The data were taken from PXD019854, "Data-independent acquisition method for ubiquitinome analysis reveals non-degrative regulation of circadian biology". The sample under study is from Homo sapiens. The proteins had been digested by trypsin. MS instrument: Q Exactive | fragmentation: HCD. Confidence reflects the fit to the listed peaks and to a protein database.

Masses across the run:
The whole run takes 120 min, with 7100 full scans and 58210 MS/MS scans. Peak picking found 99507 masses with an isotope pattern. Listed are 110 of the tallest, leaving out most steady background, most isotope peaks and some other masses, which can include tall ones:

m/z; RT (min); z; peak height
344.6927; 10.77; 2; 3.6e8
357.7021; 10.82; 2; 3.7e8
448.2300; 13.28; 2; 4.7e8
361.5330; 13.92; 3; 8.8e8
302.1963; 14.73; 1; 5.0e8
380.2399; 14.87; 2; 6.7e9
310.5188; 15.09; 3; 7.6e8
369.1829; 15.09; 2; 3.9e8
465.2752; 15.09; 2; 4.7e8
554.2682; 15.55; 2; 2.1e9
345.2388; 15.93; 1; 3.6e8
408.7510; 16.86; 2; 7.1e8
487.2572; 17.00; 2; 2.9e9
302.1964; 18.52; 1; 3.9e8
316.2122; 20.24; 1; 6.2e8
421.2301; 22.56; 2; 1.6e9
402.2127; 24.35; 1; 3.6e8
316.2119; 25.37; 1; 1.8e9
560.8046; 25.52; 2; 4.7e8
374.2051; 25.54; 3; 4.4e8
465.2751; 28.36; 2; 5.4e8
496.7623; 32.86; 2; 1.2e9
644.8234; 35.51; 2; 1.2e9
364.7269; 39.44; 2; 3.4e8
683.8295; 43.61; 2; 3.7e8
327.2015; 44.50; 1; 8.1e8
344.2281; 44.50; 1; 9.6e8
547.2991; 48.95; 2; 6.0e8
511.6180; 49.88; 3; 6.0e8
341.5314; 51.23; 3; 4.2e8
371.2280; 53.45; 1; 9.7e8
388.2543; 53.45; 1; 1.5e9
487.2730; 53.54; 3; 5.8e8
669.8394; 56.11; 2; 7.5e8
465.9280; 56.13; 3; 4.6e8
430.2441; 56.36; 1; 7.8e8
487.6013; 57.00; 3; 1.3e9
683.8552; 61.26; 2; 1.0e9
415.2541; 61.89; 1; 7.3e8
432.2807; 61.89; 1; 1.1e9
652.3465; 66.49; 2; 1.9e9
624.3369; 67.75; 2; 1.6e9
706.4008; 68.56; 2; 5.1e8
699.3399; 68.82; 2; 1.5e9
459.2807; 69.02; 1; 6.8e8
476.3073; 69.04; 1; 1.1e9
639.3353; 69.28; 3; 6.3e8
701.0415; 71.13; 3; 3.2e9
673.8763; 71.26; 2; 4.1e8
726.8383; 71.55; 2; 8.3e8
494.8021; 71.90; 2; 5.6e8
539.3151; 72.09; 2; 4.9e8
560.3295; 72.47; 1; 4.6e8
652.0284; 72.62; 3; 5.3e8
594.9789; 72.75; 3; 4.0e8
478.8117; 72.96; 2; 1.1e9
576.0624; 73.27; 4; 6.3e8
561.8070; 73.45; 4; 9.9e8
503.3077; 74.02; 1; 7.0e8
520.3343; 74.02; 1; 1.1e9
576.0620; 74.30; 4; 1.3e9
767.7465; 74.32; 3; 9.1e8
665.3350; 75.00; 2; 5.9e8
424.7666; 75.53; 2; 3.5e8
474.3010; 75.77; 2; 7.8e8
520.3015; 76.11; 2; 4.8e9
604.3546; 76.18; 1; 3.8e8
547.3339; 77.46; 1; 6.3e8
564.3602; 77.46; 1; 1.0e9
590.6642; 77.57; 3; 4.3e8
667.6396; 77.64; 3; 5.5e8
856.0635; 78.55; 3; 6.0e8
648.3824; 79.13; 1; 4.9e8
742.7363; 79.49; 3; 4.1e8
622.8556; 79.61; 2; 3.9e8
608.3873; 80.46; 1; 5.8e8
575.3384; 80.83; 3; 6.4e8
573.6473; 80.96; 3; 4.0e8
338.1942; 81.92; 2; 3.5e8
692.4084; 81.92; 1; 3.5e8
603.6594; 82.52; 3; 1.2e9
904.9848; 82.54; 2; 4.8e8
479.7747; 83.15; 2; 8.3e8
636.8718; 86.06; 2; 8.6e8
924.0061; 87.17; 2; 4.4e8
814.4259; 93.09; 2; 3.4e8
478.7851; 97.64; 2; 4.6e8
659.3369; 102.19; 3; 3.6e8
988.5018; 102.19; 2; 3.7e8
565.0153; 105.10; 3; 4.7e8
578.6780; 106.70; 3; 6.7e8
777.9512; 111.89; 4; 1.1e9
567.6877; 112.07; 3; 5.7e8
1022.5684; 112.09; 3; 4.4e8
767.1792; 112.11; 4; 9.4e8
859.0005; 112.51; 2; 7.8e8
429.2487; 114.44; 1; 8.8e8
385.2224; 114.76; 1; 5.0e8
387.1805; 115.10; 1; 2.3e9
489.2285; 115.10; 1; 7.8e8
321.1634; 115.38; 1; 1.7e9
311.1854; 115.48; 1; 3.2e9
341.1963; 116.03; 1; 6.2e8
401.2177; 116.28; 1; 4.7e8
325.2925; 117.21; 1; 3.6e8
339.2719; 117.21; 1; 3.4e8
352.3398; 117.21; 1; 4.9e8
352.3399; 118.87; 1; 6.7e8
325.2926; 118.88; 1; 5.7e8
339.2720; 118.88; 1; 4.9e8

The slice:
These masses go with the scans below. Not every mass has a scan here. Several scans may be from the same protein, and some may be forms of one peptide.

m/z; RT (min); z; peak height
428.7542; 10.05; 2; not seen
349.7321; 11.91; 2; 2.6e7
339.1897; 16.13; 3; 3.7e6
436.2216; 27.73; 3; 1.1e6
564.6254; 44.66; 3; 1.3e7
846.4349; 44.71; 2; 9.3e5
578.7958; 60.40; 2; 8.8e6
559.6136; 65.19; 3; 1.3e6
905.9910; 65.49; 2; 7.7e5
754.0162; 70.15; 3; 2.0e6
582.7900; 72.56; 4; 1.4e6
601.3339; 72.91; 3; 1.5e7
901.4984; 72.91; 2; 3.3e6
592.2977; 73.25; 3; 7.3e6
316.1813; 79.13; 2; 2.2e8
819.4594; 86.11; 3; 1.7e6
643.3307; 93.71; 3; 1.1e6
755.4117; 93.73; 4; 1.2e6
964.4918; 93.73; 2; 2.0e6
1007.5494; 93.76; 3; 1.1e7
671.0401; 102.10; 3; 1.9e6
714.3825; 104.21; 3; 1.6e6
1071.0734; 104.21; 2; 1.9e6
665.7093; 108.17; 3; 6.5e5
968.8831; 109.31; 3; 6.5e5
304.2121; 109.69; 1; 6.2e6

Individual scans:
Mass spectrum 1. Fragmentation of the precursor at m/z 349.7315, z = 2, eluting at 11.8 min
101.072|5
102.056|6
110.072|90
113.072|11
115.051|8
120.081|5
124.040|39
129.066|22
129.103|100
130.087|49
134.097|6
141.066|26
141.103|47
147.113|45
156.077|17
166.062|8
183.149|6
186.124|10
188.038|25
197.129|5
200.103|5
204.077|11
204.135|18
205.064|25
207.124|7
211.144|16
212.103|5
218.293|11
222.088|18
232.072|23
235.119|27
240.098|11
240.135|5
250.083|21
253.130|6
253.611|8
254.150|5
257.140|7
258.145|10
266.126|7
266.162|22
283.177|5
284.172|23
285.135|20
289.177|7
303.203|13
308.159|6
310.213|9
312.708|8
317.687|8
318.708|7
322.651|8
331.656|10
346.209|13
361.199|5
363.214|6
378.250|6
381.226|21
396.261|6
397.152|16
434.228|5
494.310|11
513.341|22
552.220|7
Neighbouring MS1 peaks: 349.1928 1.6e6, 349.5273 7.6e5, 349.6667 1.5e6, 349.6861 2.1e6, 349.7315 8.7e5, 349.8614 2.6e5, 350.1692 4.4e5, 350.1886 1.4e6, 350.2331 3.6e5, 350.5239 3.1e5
Ranked matches: no reliable match

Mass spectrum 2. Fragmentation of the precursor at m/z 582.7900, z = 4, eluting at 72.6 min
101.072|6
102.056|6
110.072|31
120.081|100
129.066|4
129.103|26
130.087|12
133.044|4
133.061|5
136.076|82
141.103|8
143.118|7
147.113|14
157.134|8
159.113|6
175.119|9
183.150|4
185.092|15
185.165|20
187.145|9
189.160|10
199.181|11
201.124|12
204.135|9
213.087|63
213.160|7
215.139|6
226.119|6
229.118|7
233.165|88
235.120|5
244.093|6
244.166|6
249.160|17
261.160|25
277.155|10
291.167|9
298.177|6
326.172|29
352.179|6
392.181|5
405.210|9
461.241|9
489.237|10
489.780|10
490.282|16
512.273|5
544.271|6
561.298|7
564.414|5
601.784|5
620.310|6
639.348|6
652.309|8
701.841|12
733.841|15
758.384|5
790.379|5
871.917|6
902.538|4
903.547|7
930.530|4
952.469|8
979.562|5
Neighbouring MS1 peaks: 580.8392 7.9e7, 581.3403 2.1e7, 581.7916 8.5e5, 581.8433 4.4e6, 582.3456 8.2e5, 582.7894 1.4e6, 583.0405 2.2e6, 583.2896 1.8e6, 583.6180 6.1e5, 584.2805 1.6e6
Ranked matches:
  FIPDIYIYTDHM[+15.9949]K[+114.0429]GVNSGK | very strong
Ions assigned:
120.081 → imm F
233.165 → a2
136.076 → imm Y
213.087 → int PD
110.072 → imm H
326.172 → int IPD
129.103 → y1-H2O
261.160 → b2
249.160 → int IY-CO
185.092 → int PD-CO
733.841 → y12 2+
147.113 → y1
701.841 → y12-CH4SO 2+
201.124 → int DI-CO
130.087 → y1-NH3
277.155 → int IY
489.237 → int PDIY
291.167 → y3
405.210 → y4
204.135 → y2
652.309 → y11 2+
561.298 → y6
229.118 → int DI
871.917 → y14 2+
544.271 → y9 2+
620.310 → y11-CH4SO 2+
512.273 → y9-CH4SO 2+
392.181 → int DIY
790.379 → y13 2+
758.384 → y13-CH4SO 2+
601.784 → y10 2+

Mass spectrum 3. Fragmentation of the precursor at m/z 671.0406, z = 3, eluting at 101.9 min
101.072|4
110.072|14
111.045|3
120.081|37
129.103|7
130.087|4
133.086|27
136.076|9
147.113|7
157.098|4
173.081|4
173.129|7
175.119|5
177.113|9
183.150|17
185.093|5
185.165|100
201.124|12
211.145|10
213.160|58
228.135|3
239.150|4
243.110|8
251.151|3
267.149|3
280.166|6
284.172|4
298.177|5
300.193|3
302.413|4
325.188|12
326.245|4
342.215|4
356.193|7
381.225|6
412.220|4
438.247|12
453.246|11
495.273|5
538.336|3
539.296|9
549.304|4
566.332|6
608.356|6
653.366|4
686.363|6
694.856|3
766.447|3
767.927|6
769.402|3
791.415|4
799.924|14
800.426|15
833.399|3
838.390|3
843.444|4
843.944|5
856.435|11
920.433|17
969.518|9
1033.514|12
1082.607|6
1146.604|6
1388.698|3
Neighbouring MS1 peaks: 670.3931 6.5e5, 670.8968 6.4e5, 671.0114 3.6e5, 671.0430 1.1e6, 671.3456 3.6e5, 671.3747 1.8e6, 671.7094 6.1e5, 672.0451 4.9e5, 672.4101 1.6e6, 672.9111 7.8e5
Ranked matches:
  LVISPLNQLLSM[+15.9949]FTGPHK | very strong
Ions assigned:
185.165 → a2
213.160 → b2
120.081 → imm F
183.150 → int PL-CO
920.433 → y8
800.426 → y14 2+ isotope
110.072 → imm H
799.924 → y14 2+
1033.514 → y9
438.247 → y4
201.124 → int IS
325.188 → int PLN
453.246 → int PLNQ
856.435 → y8-CH4SO
211.145 → int PL
539.296 → y5
969.518 → y9-CH4SO
243.110 → int NQ
356.193 → int LNQ
129.103 → y1-H2O
147.113 → y1
173.129 → int IS-CO
566.332 → int PLNQL
767.927 → y14-CH4SO 2+
686.363 → y6
1146.604 → y10
381.225 → y3
280.166 → int ISP-H2O
1082.607 → y10-CH4SO
185.093 → int SP
298.177 → int ISP
843.944 → y15 2+ isotope
843.444 → y15 2+
101.072 → imm Q
791.415 → y14-NH3 2+
412.220 → int SPLN
130.087 → y1-NH3
157.098 → int SP-CO
284.172 → y2
326.245 → b3
833.399 → y7
694.856 → y12 2+
267.149 → y2-NH3
769.402 → y7-CH4SO
300.193 → int VIS
228.135 → int LN
1388.698 → y12

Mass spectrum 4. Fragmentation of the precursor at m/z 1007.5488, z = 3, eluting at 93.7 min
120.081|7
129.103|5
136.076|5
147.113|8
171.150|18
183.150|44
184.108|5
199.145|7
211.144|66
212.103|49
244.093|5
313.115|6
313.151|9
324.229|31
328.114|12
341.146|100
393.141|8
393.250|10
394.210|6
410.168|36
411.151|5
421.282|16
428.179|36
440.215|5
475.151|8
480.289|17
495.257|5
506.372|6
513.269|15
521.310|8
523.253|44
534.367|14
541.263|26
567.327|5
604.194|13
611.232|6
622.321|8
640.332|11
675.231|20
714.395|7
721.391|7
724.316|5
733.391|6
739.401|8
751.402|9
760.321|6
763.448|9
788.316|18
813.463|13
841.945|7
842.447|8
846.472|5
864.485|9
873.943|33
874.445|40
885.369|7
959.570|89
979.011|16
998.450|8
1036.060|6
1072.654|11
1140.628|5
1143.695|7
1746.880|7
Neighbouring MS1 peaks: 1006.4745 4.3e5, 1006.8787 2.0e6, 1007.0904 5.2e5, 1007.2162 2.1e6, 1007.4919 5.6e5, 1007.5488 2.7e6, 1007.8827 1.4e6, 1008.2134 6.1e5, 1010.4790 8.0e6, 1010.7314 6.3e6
Ranked matches:
  VVPNESIPIIPIPDDM[+15.9949]EAIPVK[+114.0429]QFVK selected as M+2 | strong
Ions assigned:
341.146 → int PNE
959.570 → y7
874.445 → y14 2+ isotope
428.179 → int PNES
873.943 → y14 2+
324.229 → int IPI
541.263 → int PNESI
675.231 → int PDDM[+15.9949]EA
171.150 → a2
480.289 → y7 2+
421.282 → int PIIP
979.011 → y16 2+
534.367 → int PIIPI
813.463 → int PVK[+114.0429]QFV
604.194 → int PDDM[+15.9949]E
328.114 → int PDD
1072.654 → y8
393.250 → y3
763.448 → y5
842.447 → y14-CH4SO 2+ isotope
475.151 → int PDDM[+15.9949]
739.401 → b7
147.113 → y1
521.310 → y4
714.395 → int PVK[+114.0429]QF
199.145 → b2
721.391 → b7-H2O
120.081 → imm F
1143.695 → y9
841.945 → y14-CH4SO 2+
1140.628 → y19 2+
567.327 → int PVK[+114.0429]Q
440.215 → int VPNE
129.103 → y1-H2O

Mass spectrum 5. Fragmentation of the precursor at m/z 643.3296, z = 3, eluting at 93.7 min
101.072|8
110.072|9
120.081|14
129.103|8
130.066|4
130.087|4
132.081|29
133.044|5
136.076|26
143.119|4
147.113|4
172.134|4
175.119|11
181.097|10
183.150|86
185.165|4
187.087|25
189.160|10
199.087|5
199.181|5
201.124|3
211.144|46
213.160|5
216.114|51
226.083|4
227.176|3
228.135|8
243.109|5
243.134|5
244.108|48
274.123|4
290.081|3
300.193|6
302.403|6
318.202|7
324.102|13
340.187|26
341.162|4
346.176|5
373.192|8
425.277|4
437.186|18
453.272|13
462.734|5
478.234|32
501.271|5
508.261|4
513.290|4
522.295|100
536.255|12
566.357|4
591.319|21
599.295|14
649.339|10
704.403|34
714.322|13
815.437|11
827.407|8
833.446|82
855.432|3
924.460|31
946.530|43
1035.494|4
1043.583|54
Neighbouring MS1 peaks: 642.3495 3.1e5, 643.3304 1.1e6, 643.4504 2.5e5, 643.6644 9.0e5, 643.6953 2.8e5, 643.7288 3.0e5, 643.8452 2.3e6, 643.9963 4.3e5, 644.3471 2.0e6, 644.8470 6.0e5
Ranked matches:
  YC[+57.0215]LVILNQPLDNYFR | very strong
Ions assigned:
924.460 → y7
136.076 → imm Y
437.186 → b3
599.295 → y4
120.081 → imm F
714.322 → y5
324.102 → b2
536.255 → b4
175.119 → y1
649.339 → b5
101.072 → imm Q
827.407 → y6
462.734 → y7 2+
133.044 → imm C(cam)
1035.494 → y8-NH3
508.261 → a4

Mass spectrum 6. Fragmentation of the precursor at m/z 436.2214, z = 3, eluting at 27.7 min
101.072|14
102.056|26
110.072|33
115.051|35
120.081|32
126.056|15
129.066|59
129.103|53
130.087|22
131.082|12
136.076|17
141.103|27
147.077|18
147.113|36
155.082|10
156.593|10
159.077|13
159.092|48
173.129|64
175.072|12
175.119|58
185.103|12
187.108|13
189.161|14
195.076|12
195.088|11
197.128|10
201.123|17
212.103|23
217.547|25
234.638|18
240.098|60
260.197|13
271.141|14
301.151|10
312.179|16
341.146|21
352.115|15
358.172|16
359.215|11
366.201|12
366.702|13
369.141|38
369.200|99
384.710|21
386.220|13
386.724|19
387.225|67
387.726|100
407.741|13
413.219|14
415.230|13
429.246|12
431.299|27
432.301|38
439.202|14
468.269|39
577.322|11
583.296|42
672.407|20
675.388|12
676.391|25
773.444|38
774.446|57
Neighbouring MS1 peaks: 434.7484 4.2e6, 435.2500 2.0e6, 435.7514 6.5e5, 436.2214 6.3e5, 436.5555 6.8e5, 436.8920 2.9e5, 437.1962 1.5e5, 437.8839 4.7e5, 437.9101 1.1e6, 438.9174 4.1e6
Ranked matches:
  [-17.0265]-QQELK[+114.0429]DVGHR | very strong
Ions assigned:
369.200 → y3
240.098 → b2
175.119 → y1
583.296 → y5
468.269 → y4
369.141 → b3
110.072 → imm H
102.056 → imm E
212.103 → a2
341.146 → a3
234.638 → y4 2+
312.179 → y2
352.115 → b3-NH3
101.072 → imm Q
413.219 → y6 2+
185.103 → y3 2+
156.593 → y2 2+

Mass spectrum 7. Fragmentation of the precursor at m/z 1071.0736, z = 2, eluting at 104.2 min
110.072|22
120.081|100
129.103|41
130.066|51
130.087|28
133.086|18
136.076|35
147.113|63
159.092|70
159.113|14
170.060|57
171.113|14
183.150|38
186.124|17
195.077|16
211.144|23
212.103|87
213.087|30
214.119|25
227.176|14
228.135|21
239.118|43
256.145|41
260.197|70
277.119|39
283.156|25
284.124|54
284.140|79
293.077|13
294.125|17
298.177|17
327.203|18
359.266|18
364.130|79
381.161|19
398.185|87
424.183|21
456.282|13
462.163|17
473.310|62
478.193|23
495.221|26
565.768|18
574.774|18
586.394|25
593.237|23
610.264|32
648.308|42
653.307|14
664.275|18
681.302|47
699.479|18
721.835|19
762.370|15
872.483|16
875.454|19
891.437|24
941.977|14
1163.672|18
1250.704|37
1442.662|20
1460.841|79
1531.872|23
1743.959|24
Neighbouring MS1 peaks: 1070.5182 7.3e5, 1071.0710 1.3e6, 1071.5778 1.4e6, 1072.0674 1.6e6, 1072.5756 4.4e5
Ranked matches:
  WPNPDAPISSTFELINVIK | very strong
Ions assigned:
120.081 → imm F
398.185 → b3
212.103 → int PN
1460.841 → y13
284.140 → b2
260.197 → y2
159.092 → imm W
147.113 → y1
473.310 → y4
284.124 → int PDA
681.302 → b6
129.103 → y1-H2O
256.145 → a2
277.119 → int FE
183.150 → int PI-CO
1250.704 → y11
610.264 → b5
213.087 → int PD
130.087 → y1-NH3
495.221 → int PNPDA
586.394 → y5
214.119 → int NV
891.437 → b8
1743.959 → y16
593.237 → b5-NH3
211.144 → int PI
1531.872 → y14
228.135 → int IN
424.183 → int PNPD
1442.662 → b13
381.161 → b3-NH3
664.275 → b6-NH3
327.203 → int INV
699.479 → y6
359.266 → y3
1163.672 → y10
298.177 → int PIS
186.124 → int NV-CO
872.483 → y16 2+
227.176 → int LI
653.307 → a6
456.282 → y4-NH3

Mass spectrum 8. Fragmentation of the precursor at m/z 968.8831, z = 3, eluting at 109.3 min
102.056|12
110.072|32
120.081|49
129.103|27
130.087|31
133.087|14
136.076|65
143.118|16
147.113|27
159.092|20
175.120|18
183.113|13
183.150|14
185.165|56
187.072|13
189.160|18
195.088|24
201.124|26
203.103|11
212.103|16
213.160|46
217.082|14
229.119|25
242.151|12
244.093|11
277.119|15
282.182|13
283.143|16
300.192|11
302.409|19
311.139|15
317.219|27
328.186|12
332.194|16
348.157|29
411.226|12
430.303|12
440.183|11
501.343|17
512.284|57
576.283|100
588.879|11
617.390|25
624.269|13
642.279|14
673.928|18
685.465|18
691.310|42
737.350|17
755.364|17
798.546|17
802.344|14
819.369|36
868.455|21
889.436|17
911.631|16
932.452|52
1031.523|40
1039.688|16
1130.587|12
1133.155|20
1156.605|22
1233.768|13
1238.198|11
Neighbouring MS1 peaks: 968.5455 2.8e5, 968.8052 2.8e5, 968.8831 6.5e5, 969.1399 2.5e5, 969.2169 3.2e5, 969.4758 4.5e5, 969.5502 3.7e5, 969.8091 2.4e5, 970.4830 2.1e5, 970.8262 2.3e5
Ranked matches: unassigned

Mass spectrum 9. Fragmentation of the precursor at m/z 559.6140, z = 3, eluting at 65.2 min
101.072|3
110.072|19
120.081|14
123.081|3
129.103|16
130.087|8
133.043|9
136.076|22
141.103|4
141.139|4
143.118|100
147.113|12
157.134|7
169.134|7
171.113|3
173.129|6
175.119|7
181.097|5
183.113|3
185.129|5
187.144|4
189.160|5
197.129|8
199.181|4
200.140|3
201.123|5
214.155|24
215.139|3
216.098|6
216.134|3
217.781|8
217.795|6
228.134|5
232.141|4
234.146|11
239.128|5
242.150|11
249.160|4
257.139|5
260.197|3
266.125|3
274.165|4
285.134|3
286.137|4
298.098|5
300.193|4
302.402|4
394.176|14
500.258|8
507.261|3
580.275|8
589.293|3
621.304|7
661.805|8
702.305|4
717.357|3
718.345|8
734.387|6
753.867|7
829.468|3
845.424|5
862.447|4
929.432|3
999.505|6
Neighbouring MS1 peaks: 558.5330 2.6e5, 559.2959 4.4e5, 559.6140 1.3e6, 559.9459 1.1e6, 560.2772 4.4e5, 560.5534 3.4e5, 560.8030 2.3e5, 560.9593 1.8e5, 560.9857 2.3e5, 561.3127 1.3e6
Ranked matches:
  [+57.0215]-IALYC[+57.0215]HQLNIC[+57.0215]SK | strong
Ions assigned:
143.118 → a1
214.155 → a2
136.076 → imm Y
110.072 → imm H
129.103 → y1-H2O
394.176 → y3
147.113 → y1
242.150 → b2
234.146 → y2
133.043 → imm C(cam)
718.345 → y11 2+
661.805 → y10 2+
580.275 → y9 2+
500.258 → y8 2+
130.087 → y1-NH3
157.134 → int AL-CO
621.304 → y5
753.867 → y12 2+
999.505 → y8
734.387 → y6
185.129 → int AL
845.424 → y7-NH3
298.098 → int C[+57.0215]H
228.134 → int LN
862.447 → y7
266.125 → int HQ
171.113 → b1
507.261 → y4
200.140 → int LN-CO
216.134 → y2-H2O
101.072 → imm Q
717.357 → y6-NH3

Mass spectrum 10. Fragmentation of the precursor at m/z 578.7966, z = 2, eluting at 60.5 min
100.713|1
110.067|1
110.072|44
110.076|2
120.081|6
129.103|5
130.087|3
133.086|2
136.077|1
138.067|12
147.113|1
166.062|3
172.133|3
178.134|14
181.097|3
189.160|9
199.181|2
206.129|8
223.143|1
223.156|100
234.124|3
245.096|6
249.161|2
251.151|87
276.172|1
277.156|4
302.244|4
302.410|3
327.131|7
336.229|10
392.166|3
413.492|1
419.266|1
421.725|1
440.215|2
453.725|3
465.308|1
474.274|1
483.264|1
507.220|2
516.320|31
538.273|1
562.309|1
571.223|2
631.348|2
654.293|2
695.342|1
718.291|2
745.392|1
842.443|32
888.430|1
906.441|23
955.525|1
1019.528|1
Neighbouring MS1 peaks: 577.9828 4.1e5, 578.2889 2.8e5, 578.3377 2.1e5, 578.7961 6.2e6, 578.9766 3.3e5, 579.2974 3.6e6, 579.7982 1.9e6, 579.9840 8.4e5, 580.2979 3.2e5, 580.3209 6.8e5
Ranked matches: unknown

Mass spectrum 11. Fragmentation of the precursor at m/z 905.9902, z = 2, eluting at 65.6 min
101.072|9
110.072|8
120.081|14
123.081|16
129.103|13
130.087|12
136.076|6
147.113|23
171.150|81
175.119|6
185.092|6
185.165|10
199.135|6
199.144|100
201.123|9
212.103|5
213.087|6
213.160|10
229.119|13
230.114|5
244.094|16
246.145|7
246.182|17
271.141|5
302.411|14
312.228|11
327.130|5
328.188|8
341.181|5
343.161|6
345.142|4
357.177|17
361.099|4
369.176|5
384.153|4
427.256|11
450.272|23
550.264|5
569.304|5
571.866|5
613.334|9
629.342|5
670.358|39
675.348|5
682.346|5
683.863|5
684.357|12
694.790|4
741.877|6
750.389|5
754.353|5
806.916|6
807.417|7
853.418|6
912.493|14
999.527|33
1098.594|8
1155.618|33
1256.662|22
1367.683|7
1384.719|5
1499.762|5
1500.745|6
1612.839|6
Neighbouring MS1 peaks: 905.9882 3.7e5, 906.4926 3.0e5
Ranked matches:
  VVLDQTGVSK[+114.0429]GYGFVK | very strong
Ions assigned:
199.144 → b2
171.150 → a2
670.358 → y6
999.527 → y8
1155.618 → y10
147.113 → y1
450.272 → y4
1256.662 → y11
357.177 → int LDQ
246.182 → y2
244.094 → int DQ
120.081 → imm F
912.493 → y7
129.103 → y1-H2O
229.119 → int LD
684.357 → y12-NH3 2+
130.087 → y1-NH3
427.256 → b4
312.228 → b3
185.165 → int VL-CO
213.160 → int VL
101.072 → imm Q
613.334 → y5
201.123 → int LD-CO
1098.594 → y9
328.188 → int VLD
807.417 → y14 2+ isotope
136.076 → imm Y
806.916 → y14 2+
1612.839 → y14
212.103 → int QT-H2O
1499.762 → y13
550.264 → int SK[+114.0429]GY
230.114 → int QT
683.863 → y12-H2O 2+
1384.719 → y12
327.130 → int DQT-H2O
569.304 → y10-H2O 2+
345.142 → int DQT

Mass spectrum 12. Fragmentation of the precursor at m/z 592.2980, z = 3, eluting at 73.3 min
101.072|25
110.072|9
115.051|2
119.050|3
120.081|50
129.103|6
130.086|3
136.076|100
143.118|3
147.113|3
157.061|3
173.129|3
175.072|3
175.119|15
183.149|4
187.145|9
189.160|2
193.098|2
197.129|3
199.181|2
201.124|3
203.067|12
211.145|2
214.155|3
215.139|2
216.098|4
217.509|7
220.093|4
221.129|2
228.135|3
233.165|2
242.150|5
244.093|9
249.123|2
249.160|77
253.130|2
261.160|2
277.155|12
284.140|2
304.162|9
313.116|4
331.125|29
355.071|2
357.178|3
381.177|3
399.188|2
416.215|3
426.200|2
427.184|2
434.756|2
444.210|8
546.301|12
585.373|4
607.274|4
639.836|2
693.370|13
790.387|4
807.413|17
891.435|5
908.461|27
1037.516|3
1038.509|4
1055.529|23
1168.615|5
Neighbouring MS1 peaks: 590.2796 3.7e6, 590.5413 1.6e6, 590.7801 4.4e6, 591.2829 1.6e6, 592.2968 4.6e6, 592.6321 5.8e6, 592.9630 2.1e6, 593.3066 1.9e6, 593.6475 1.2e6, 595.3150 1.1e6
Ranked matches:
  YISDQLFTNFK[+114.0429]ER | very strong
Ions assigned:
136.076 → imm Y
249.160 → a2
120.081 → imm F
331.125 → int SDQ
908.461 → y6
101.072 → imm Q
1055.529 → y7
807.413 → y5
175.119 → y1
693.370 → y4
277.155 → b2
546.301 → y3
203.067 → int SD
244.093 → int DQ
304.162 → y2
444.210 → int ISDQ
1168.615 → y8
242.150 → int QL
891.435 → y6-NH3
1038.509 → y7-NH3
216.098 → int TN
607.274 → b5
790.387 → y5-NH3
313.116 → int SDQ-H2O
201.124 → int IS
175.072 → int SD-CO
357.178 → int DQL
214.155 → int QL-CO
1037.516 → y7-H2O
173.129 → int IS-CO
233.165 → int LF-CO
221.129 → int FT-CO
261.160 → int LF
639.836 → y9-H2O 2+
249.123 → int FT

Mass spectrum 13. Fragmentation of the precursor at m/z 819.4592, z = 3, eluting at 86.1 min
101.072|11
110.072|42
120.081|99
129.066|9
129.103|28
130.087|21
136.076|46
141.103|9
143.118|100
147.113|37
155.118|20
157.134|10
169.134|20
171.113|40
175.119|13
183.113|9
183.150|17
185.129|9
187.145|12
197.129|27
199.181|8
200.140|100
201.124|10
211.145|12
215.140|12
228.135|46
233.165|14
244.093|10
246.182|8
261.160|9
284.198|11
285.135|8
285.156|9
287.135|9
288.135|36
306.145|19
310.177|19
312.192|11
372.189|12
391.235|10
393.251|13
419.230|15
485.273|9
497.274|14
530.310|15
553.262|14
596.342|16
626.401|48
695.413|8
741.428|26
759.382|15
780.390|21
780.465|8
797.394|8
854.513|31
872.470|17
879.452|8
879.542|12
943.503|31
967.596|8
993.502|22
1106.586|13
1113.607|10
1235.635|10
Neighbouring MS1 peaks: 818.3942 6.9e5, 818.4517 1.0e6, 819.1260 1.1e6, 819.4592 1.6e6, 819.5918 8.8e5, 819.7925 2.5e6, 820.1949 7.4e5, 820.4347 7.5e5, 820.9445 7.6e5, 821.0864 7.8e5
Ranked matches:
  VPLTNAVLAVK[+114.0429]EINVNINEYK selected as M+1 | very strong
Ions assigned:
136.076 → imm Y
147.113 → y1
129.103 → y1-H2O
197.129 → b2
993.502 → y8
780.390 → y6
130.087 → y1-NH3
169.134 → a2
310.177 → y2
872.470 → y14-NH3 2+
596.342 → b6
497.274 → int PLTNA
553.262 → y4
393.251 → b4-H2O
1106.586 → y9
284.198 → int AVL
312.192 → int PLT
1235.635 → y10
285.156 → int NAV
485.273 → int K[+114.0429]EI
287.135 → int TNA
695.413 → b7
879.452 → y7

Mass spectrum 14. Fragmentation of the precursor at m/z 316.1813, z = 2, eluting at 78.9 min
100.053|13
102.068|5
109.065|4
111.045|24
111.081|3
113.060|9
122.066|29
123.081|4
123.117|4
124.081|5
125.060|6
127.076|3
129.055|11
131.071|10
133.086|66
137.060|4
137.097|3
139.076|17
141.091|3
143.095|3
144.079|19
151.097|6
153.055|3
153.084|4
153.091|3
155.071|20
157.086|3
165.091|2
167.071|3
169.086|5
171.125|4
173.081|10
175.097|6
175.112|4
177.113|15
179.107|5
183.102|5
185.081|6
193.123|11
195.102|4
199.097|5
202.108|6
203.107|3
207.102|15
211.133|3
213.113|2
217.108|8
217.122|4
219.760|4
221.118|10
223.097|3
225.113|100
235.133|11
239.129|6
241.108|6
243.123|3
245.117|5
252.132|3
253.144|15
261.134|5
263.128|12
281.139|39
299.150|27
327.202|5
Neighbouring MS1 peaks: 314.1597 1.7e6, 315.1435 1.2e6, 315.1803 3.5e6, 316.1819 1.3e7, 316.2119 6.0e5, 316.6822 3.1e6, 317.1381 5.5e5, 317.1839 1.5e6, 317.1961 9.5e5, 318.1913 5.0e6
Ranked matches: no reliable match

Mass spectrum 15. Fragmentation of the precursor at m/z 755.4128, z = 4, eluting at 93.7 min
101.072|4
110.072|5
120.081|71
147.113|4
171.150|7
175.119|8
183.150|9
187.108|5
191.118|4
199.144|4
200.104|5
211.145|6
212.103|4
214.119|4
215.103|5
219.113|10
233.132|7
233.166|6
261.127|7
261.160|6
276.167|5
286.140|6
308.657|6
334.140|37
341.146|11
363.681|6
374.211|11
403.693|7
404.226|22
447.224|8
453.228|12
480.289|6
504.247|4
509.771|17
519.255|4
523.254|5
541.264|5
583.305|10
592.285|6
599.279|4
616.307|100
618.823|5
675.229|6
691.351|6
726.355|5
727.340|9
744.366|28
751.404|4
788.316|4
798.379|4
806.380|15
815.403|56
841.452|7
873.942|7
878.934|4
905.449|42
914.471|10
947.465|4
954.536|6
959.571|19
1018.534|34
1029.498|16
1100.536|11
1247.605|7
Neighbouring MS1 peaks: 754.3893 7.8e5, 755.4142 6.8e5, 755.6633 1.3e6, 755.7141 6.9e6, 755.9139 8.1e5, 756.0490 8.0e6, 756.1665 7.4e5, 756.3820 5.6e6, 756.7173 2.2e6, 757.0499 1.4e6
Ranked matches:
  VVPNESIPIIPIPDDM[+15.9949]EAIPVKQFVK[+114.0429] | weak
Ions assigned:
120.081 → imm F
959.571 → y7
171.150 → a2
873.942 → y14 2+
261.160 → y1
480.289 → y7 2+
101.072 → imm Q
199.144 → b2
Looks chimeric with: M[+15.9949]LIAM[+15.9949]VDVIFADVAQPDQTR (3+, m/z 755.71): y1 175.119, b2 261.127, y2 276.167, b3 374.211, y3 404.226, y4 519.255, b5 592.285, y5 616.307, b6 691.351, y6 744.366, b7 806.380, y7 815.403, b8 905.449, y8 914.471, b9 1018.534, y9 1029.498, y10 1100.536, y11 1247.605

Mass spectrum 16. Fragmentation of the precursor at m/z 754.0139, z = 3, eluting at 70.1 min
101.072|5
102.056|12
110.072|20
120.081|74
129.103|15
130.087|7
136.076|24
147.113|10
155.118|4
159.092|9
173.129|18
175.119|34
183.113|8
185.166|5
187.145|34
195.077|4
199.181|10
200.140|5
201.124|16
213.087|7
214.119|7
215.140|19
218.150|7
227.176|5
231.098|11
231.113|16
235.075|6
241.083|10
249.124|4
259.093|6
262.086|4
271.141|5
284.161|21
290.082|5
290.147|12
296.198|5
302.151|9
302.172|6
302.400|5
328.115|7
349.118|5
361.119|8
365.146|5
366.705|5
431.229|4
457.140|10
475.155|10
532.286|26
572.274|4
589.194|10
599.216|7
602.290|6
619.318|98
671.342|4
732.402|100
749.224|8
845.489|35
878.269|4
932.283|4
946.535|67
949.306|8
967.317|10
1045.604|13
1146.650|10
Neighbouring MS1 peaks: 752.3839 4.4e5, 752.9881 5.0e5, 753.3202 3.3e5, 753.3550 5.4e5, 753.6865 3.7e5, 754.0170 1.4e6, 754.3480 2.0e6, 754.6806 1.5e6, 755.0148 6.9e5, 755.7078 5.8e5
Ranked matches:
  EESM[+15.9949]NC[+57.0215]EAFTVTLISK[+114.0429]DR | very strong
Ions assigned:
732.402 → y5
619.318 → y4
120.081 → imm F
946.535 → y7
845.489 → y6
187.145 → int TL-CO
175.119 → y1
532.286 → y3
284.161 → int TVT-H2O
215.140 → int TL
173.129 → int TV-CO
231.113 → int FT-H2O
201.124 → int TV
1045.604 → y8
290.147 → y2
102.056 → a1
231.098 → a2
589.194 → b5-H2O
241.083 → b2-H2O
967.317 → b8
199.181 → int LI-CO
475.155 → b4-H2O
1146.650 → y9
749.224 → b6-H2O
183.113 → int TV-H2O
949.306 → b8-H2O
361.119 → int C[+57.0215]EA
328.115 → b3-H2O
235.075 → int SM[+15.9949]
302.172 → int TVT
259.093 → b2
602.290 → y4-NH3
349.118 → int SM[+15.9949]N
290.082 → int C[+57.0215]E
366.705 → y5 2+
227.176 → int LI
878.269 → b7-H2O
262.086 → int M[+15.9949]N
249.124 → int FT

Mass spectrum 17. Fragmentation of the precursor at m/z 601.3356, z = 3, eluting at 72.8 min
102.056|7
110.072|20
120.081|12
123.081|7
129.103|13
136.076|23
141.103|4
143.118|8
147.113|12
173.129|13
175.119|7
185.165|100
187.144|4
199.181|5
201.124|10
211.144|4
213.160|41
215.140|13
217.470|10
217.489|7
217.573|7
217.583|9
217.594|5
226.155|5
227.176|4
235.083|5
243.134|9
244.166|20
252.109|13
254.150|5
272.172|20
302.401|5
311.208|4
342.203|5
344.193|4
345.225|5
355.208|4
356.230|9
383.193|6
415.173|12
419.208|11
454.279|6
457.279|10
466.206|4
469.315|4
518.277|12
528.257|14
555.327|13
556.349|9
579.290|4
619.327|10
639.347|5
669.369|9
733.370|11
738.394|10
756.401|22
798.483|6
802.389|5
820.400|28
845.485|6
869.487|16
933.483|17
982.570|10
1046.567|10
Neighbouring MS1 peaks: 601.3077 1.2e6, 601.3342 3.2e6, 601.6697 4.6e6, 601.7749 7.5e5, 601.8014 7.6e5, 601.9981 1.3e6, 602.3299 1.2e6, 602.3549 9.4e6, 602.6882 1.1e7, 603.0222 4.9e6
Ranked matches:
  VLEATK[+114.0429]LLSNTVM[+15.9949]PR | very strong
Ions assigned:
185.165 → a2
213.160 → b2
820.400 → y7
756.401 → y7-CH4SO
272.172 → y2
933.483 → y8
869.487 → y8-CH4SO
555.327 → y5-CH4SO
518.277 → y4
419.208 → y3
733.370 → y6
619.327 → y5
982.570 → y9-CH4SO
1046.567 → y9
457.279 → int TK[+114.0429]L
669.369 → y6-CH4SO
556.349 → int K[+114.0429]LLS
175.119 → y1
102.056 → imm E
454.279 → y4-CH4SO
802.389 → y7-H2O
342.203 → b3
469.315 → int K[+114.0429]LL
355.208 → y3-CH4SO

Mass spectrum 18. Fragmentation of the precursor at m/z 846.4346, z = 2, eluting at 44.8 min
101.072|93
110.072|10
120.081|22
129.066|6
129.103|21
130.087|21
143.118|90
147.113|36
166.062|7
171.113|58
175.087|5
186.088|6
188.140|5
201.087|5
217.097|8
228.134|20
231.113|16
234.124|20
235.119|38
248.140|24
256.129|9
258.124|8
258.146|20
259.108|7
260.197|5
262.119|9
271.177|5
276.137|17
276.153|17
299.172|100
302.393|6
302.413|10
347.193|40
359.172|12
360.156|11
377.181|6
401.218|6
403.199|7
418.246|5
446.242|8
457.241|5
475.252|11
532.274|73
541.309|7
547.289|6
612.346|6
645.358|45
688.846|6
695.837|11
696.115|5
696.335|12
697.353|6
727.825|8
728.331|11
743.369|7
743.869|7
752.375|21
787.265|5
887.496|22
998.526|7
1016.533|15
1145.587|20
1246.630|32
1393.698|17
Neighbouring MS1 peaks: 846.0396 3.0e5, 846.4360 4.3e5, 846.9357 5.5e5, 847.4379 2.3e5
Ranked matches:
  AVQFTEEK[+114.0429]LGQAEK | very strong
Ions assigned:
299.172 → b3
101.072 → imm Q
143.118 → a2
532.274 → y5
171.113 → b2
645.358 → y6
347.193 → y3
147.113 → y1
1246.630 → y10
248.140 → int QF-CO
120.081 → imm F
887.496 → y7
752.375 → y12-H2O 2+
129.103 → y1-H2O
130.087 → y1-NH3
258.146 → y2-H2O
1145.587 → y9
228.134 → int VQ
276.153 → y2
1393.698 → y11
276.137 → int QF
1016.533 → y8
359.172 → int QFT-H2O
475.252 → y4
446.242 → b4
998.526 → y8-H2O
541.309 → int K[+114.0429]LGQ
697.353 → y11 2+
186.088 → int GQ
547.289 → b5
377.181 → int QFT
688.846 → y11-NH3 2+
457.241 → y4-H2O
201.087 → int AE
418.246 → a4
271.177 → a3

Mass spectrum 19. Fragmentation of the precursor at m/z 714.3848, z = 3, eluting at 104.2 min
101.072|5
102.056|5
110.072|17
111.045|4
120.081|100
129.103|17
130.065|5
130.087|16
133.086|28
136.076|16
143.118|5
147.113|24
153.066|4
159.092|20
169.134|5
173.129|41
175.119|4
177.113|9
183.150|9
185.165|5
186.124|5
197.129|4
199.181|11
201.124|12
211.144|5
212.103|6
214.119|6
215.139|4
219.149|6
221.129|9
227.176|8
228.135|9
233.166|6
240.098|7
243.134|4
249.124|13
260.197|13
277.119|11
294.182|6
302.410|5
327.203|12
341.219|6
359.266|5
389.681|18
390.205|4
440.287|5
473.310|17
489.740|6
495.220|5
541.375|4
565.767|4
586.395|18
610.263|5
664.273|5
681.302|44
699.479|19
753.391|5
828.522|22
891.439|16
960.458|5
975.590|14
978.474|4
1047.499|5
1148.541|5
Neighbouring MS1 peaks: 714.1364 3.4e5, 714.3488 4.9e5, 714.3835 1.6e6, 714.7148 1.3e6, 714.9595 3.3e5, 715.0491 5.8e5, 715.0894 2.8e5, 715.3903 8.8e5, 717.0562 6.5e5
Same neutral mass as scan 7, in a different charge state and at about the same time. The peaks in common include that scan's b6, b8, y1, y2, y3, y4, y5 and y6.
Ranked matches:
  WPNPDAPISSTFELINVIK | very strong
Ions assigned:
120.081 → imm F
681.302 → b6
173.129 → int IS-CO
147.113 → y1
828.522 → y7
159.092 → imm W
699.479 → y6
586.395 → y5
473.310 → y4
129.103 → y1-H2O
891.439 → b8
130.087 → y1-NH3
975.590 → y8
260.197 → y2
249.124 → int TF
201.124 → int IS
327.203 → int INV
277.119 → int FE
199.181 → int LI-CO
221.129 → int TF-CO
183.150 → int PI-CO
228.135 → int IN
227.176 → int LI
212.103 → int PN
341.219 → int LIN
214.119 → int NV
610.263 → b5
359.266 → y3
440.287 → int LINV
664.273 → b6-NH3
1148.541 → b11-H2O
211.144 → int PI
186.124 → int NV-CO
1047.499 → b10-H2O
102.056 → imm E
495.220 → int PNPDA
960.458 → b9-H2O
243.134 → int EL
390.205 → int FEL
215.139 → int EL-CO
978.474 → b9

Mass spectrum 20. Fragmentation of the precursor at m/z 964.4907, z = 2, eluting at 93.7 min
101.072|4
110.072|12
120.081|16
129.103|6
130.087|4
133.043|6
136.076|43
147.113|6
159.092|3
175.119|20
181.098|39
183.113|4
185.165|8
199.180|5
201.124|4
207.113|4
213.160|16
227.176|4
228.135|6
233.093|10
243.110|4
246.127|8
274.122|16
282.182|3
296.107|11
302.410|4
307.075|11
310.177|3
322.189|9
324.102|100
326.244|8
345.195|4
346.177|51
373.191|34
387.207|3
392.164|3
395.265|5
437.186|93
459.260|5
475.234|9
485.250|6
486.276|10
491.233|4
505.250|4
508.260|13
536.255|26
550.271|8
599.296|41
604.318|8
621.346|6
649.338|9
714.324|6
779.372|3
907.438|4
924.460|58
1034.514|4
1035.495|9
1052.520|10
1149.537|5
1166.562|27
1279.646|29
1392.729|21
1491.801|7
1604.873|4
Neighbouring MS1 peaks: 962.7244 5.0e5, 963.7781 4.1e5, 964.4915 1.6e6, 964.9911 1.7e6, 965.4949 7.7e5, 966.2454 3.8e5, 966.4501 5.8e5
The same neutral mass as scan 5, at another charge and at about the same time. The peaks in common include scan 5's b2, b3, b4, b5, y1, y4, y5 and y7.
Ranked matches:
  YC[+57.0215]LVILNQPLDNYFR | very strong
Ions assigned:
324.102 → b2
437.186 → b3
924.460 → y7
136.076 → imm Y
599.296 → y4
373.191 → int C[+57.0215]LV
1279.646 → y10
1166.562 → y9
536.255 → b4
1392.729 → y11
175.119 → y1
274.122 → int C[+57.0215]L
120.081 → imm F
213.160 → int LV
508.260 → a4
296.107 → a2
486.276 → int C[+57.0215]LVI
1052.520 → y8
649.338 → b5
1035.495 → y8-NH3
322.189 → y2
246.127 → int C[+57.0215]L-CO
326.244 → int LVI
185.165 → int LV-CO
1491.801 → y12
133.043 → imm C(cam)
621.346 → a5
714.324 → y5
228.135 → int LN
485.250 → y3
199.180 → int IL-CO
1149.537 → y9-NH3
1604.873 → y13
101.072 → imm Q
1034.514 → y8-H2O
907.438 → y7-NH3
227.176 → int IL
243.110 → int NQ

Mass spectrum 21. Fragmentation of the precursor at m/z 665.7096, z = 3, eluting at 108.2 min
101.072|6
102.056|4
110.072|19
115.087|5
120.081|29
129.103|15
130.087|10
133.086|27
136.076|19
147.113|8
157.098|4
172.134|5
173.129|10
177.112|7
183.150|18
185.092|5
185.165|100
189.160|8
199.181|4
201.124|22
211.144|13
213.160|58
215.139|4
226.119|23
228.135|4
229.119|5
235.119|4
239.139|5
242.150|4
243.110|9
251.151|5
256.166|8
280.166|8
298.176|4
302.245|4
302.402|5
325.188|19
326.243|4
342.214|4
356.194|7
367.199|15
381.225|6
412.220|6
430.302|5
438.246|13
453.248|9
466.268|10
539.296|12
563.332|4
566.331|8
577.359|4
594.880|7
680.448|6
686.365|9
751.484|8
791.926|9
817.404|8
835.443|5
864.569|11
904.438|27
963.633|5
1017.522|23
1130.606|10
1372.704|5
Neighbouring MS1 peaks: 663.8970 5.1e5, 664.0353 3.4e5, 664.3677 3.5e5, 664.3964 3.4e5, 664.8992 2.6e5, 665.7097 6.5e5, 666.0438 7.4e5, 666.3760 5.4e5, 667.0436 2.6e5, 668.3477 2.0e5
Compared with scan 3, this peptide measures about 15.99 Da lighter. Recurring here: scan 3's b2, b3, y1, y3, y4, y5 and y6. Shifted by that mass: scan 3's y7 to 817.404, y8 to 904.438, y9 to 1017.522, y10 to 1130.606, y12 to 1372.704.
Ranked matches:
  LVISPLNQLLSMFTGPHK | very strong
Ions assigned:
185.165 → a2
213.160 → b2
120.081 → imm F
904.438 → y8
1017.522 → y9
201.124 → int IS
325.188 → int PLN
110.072 → imm H
183.150 → int PL-CO
129.103 → y1-H2O
211.144 → int PL
438.246 → y4
539.296 → y5
130.087 → y1-NH3
1130.606 → y10
173.129 → int IS-CO
453.248 → int PLNQ
243.110 → int NQ
686.365 → y6
791.926 → y14 2+
280.166 → int ISP-H2O
817.404 → y7
147.113 → y1
566.331 → int PLNQL
356.194 → int LNQ
381.225 → y3
101.072 → imm Q
412.220 → int SPLN
185.092 → int SP
1372.704 → y12
835.443 → y15 2+
298.176 → int ISP
242.150 → int QL
326.243 → b3
157.098 → int SP-CO
235.119 → int PH
228.135 → int LN

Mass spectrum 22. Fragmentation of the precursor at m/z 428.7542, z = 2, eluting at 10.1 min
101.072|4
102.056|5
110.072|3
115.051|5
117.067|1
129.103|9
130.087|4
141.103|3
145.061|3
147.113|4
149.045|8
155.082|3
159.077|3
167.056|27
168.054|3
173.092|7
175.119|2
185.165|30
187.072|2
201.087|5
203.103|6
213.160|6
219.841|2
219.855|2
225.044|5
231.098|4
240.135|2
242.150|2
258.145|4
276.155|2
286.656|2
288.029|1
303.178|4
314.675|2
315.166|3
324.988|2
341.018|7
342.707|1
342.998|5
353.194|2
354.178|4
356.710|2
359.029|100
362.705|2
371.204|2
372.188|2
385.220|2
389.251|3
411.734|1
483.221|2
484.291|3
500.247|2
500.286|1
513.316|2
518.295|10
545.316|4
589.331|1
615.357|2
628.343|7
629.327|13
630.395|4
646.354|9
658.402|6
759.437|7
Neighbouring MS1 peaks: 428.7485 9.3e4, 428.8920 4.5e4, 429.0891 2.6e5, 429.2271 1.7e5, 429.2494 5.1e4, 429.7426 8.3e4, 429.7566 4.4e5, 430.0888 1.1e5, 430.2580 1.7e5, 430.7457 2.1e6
Ranked matches: unknown

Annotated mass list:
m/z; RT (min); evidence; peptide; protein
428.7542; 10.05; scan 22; unassigned; -
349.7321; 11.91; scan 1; unassigned; -
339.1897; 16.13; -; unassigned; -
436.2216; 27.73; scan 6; [-17.0265]-QQELK[+114.0429]DVGHR; CTNNA1
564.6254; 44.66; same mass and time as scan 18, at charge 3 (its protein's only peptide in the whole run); AVQFTEEK[+114.0429]LGQAEK; SH3GLB1 (rests on one peptide)
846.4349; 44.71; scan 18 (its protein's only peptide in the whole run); AVQFTEEK[+114.0429]LGQAEK; SH3GLB1 (rests on one peptide)
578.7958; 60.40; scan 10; unassigned; -
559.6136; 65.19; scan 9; [+57.0215]-IALYC[+57.0215]HQLNIC[+57.0215]SK; CTNNA1 (or a close relative)
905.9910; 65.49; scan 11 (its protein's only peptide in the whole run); VVLDQTGVSK[+114.0429]GYGFVK; TRNAU1AP (rests on one peptide)
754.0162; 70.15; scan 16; EESM[+15.9949]NC[+57.0215]EAFTVTLISK[+114.0429]DR; PTPRG
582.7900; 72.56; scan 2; FIPDIYIYTDHM[+15.9949]K[+114.0429]GVNSGK; RCL1
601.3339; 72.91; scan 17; VLEATK[+114.0429]LLSNTVM[+15.9949]PR; CTNNA1
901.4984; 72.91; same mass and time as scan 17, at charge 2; VLEATK[+114.0429]LLSNTVM[+15.9949]PR; CTNNA1
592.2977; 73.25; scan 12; YISDQLFTNFK[+114.0429]ER; DNMBP
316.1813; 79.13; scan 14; likely an ethoxylated polymer, one of a series 44.026 Da apart in neutral mass; -
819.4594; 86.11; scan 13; VPLTNAVLAVK[+114.0429]EINVNINEYK selected as M+1; DNMBP
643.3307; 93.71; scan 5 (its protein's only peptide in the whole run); YC[+57.0215]LVILNQPLDNYFR; TPK1 (rests on one peptide)
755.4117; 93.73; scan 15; VVPNESIPIIPIPDDM[+15.9949]EAIPVKQFVK[+114.0429] (uncertain); PTPRG, if the peptide is right
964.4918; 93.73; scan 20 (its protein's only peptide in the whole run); YC[+57.0215]LVILNQPLDNYFR; TPK1 (rests on one peptide)
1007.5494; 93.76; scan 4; VVPNESIPIIPIPDDM[+15.9949]EAIPVK[+114.0429]QFVK selected as M+2; PTPRG
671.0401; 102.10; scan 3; LVISPLNQLLSM[+15.9949]FTGPHK; DNMBP
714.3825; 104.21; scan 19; WPNPDAPISSTFELINVIK; PTPRG
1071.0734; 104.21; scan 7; WPNPDAPISSTFELINVIK; PTPRG
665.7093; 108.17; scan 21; LVISPLNQLLSMFTGPHK; DNMBP
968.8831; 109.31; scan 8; unassigned; -
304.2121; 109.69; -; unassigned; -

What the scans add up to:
- Scans 3, 12, 13 and 21: 3 peptides of Dynamin-binding protein (DNMBP, Q6XZF7). These scans cover residues 948-968, 1086-1098 and 1102-1119 of its 1577 residues.
- Scans 4, 7, 16 and 19: 3 peptides of Receptor-type tyrosine-protein phosphatase gamma (PTPRG, P23470). These scans cover residues 810-835, 1267-1284 and 1319-1337 of its 1445 residues. Scan 15 may belong here too.
- Scans 6, 9 and 17: 3 peptides of Catenin alpha-1 (CTNNA1, P35221). These scans cover residues 195-204, 572-586 and 783-795 of its 906 residues. 1 of the peptides could also come from a close relative.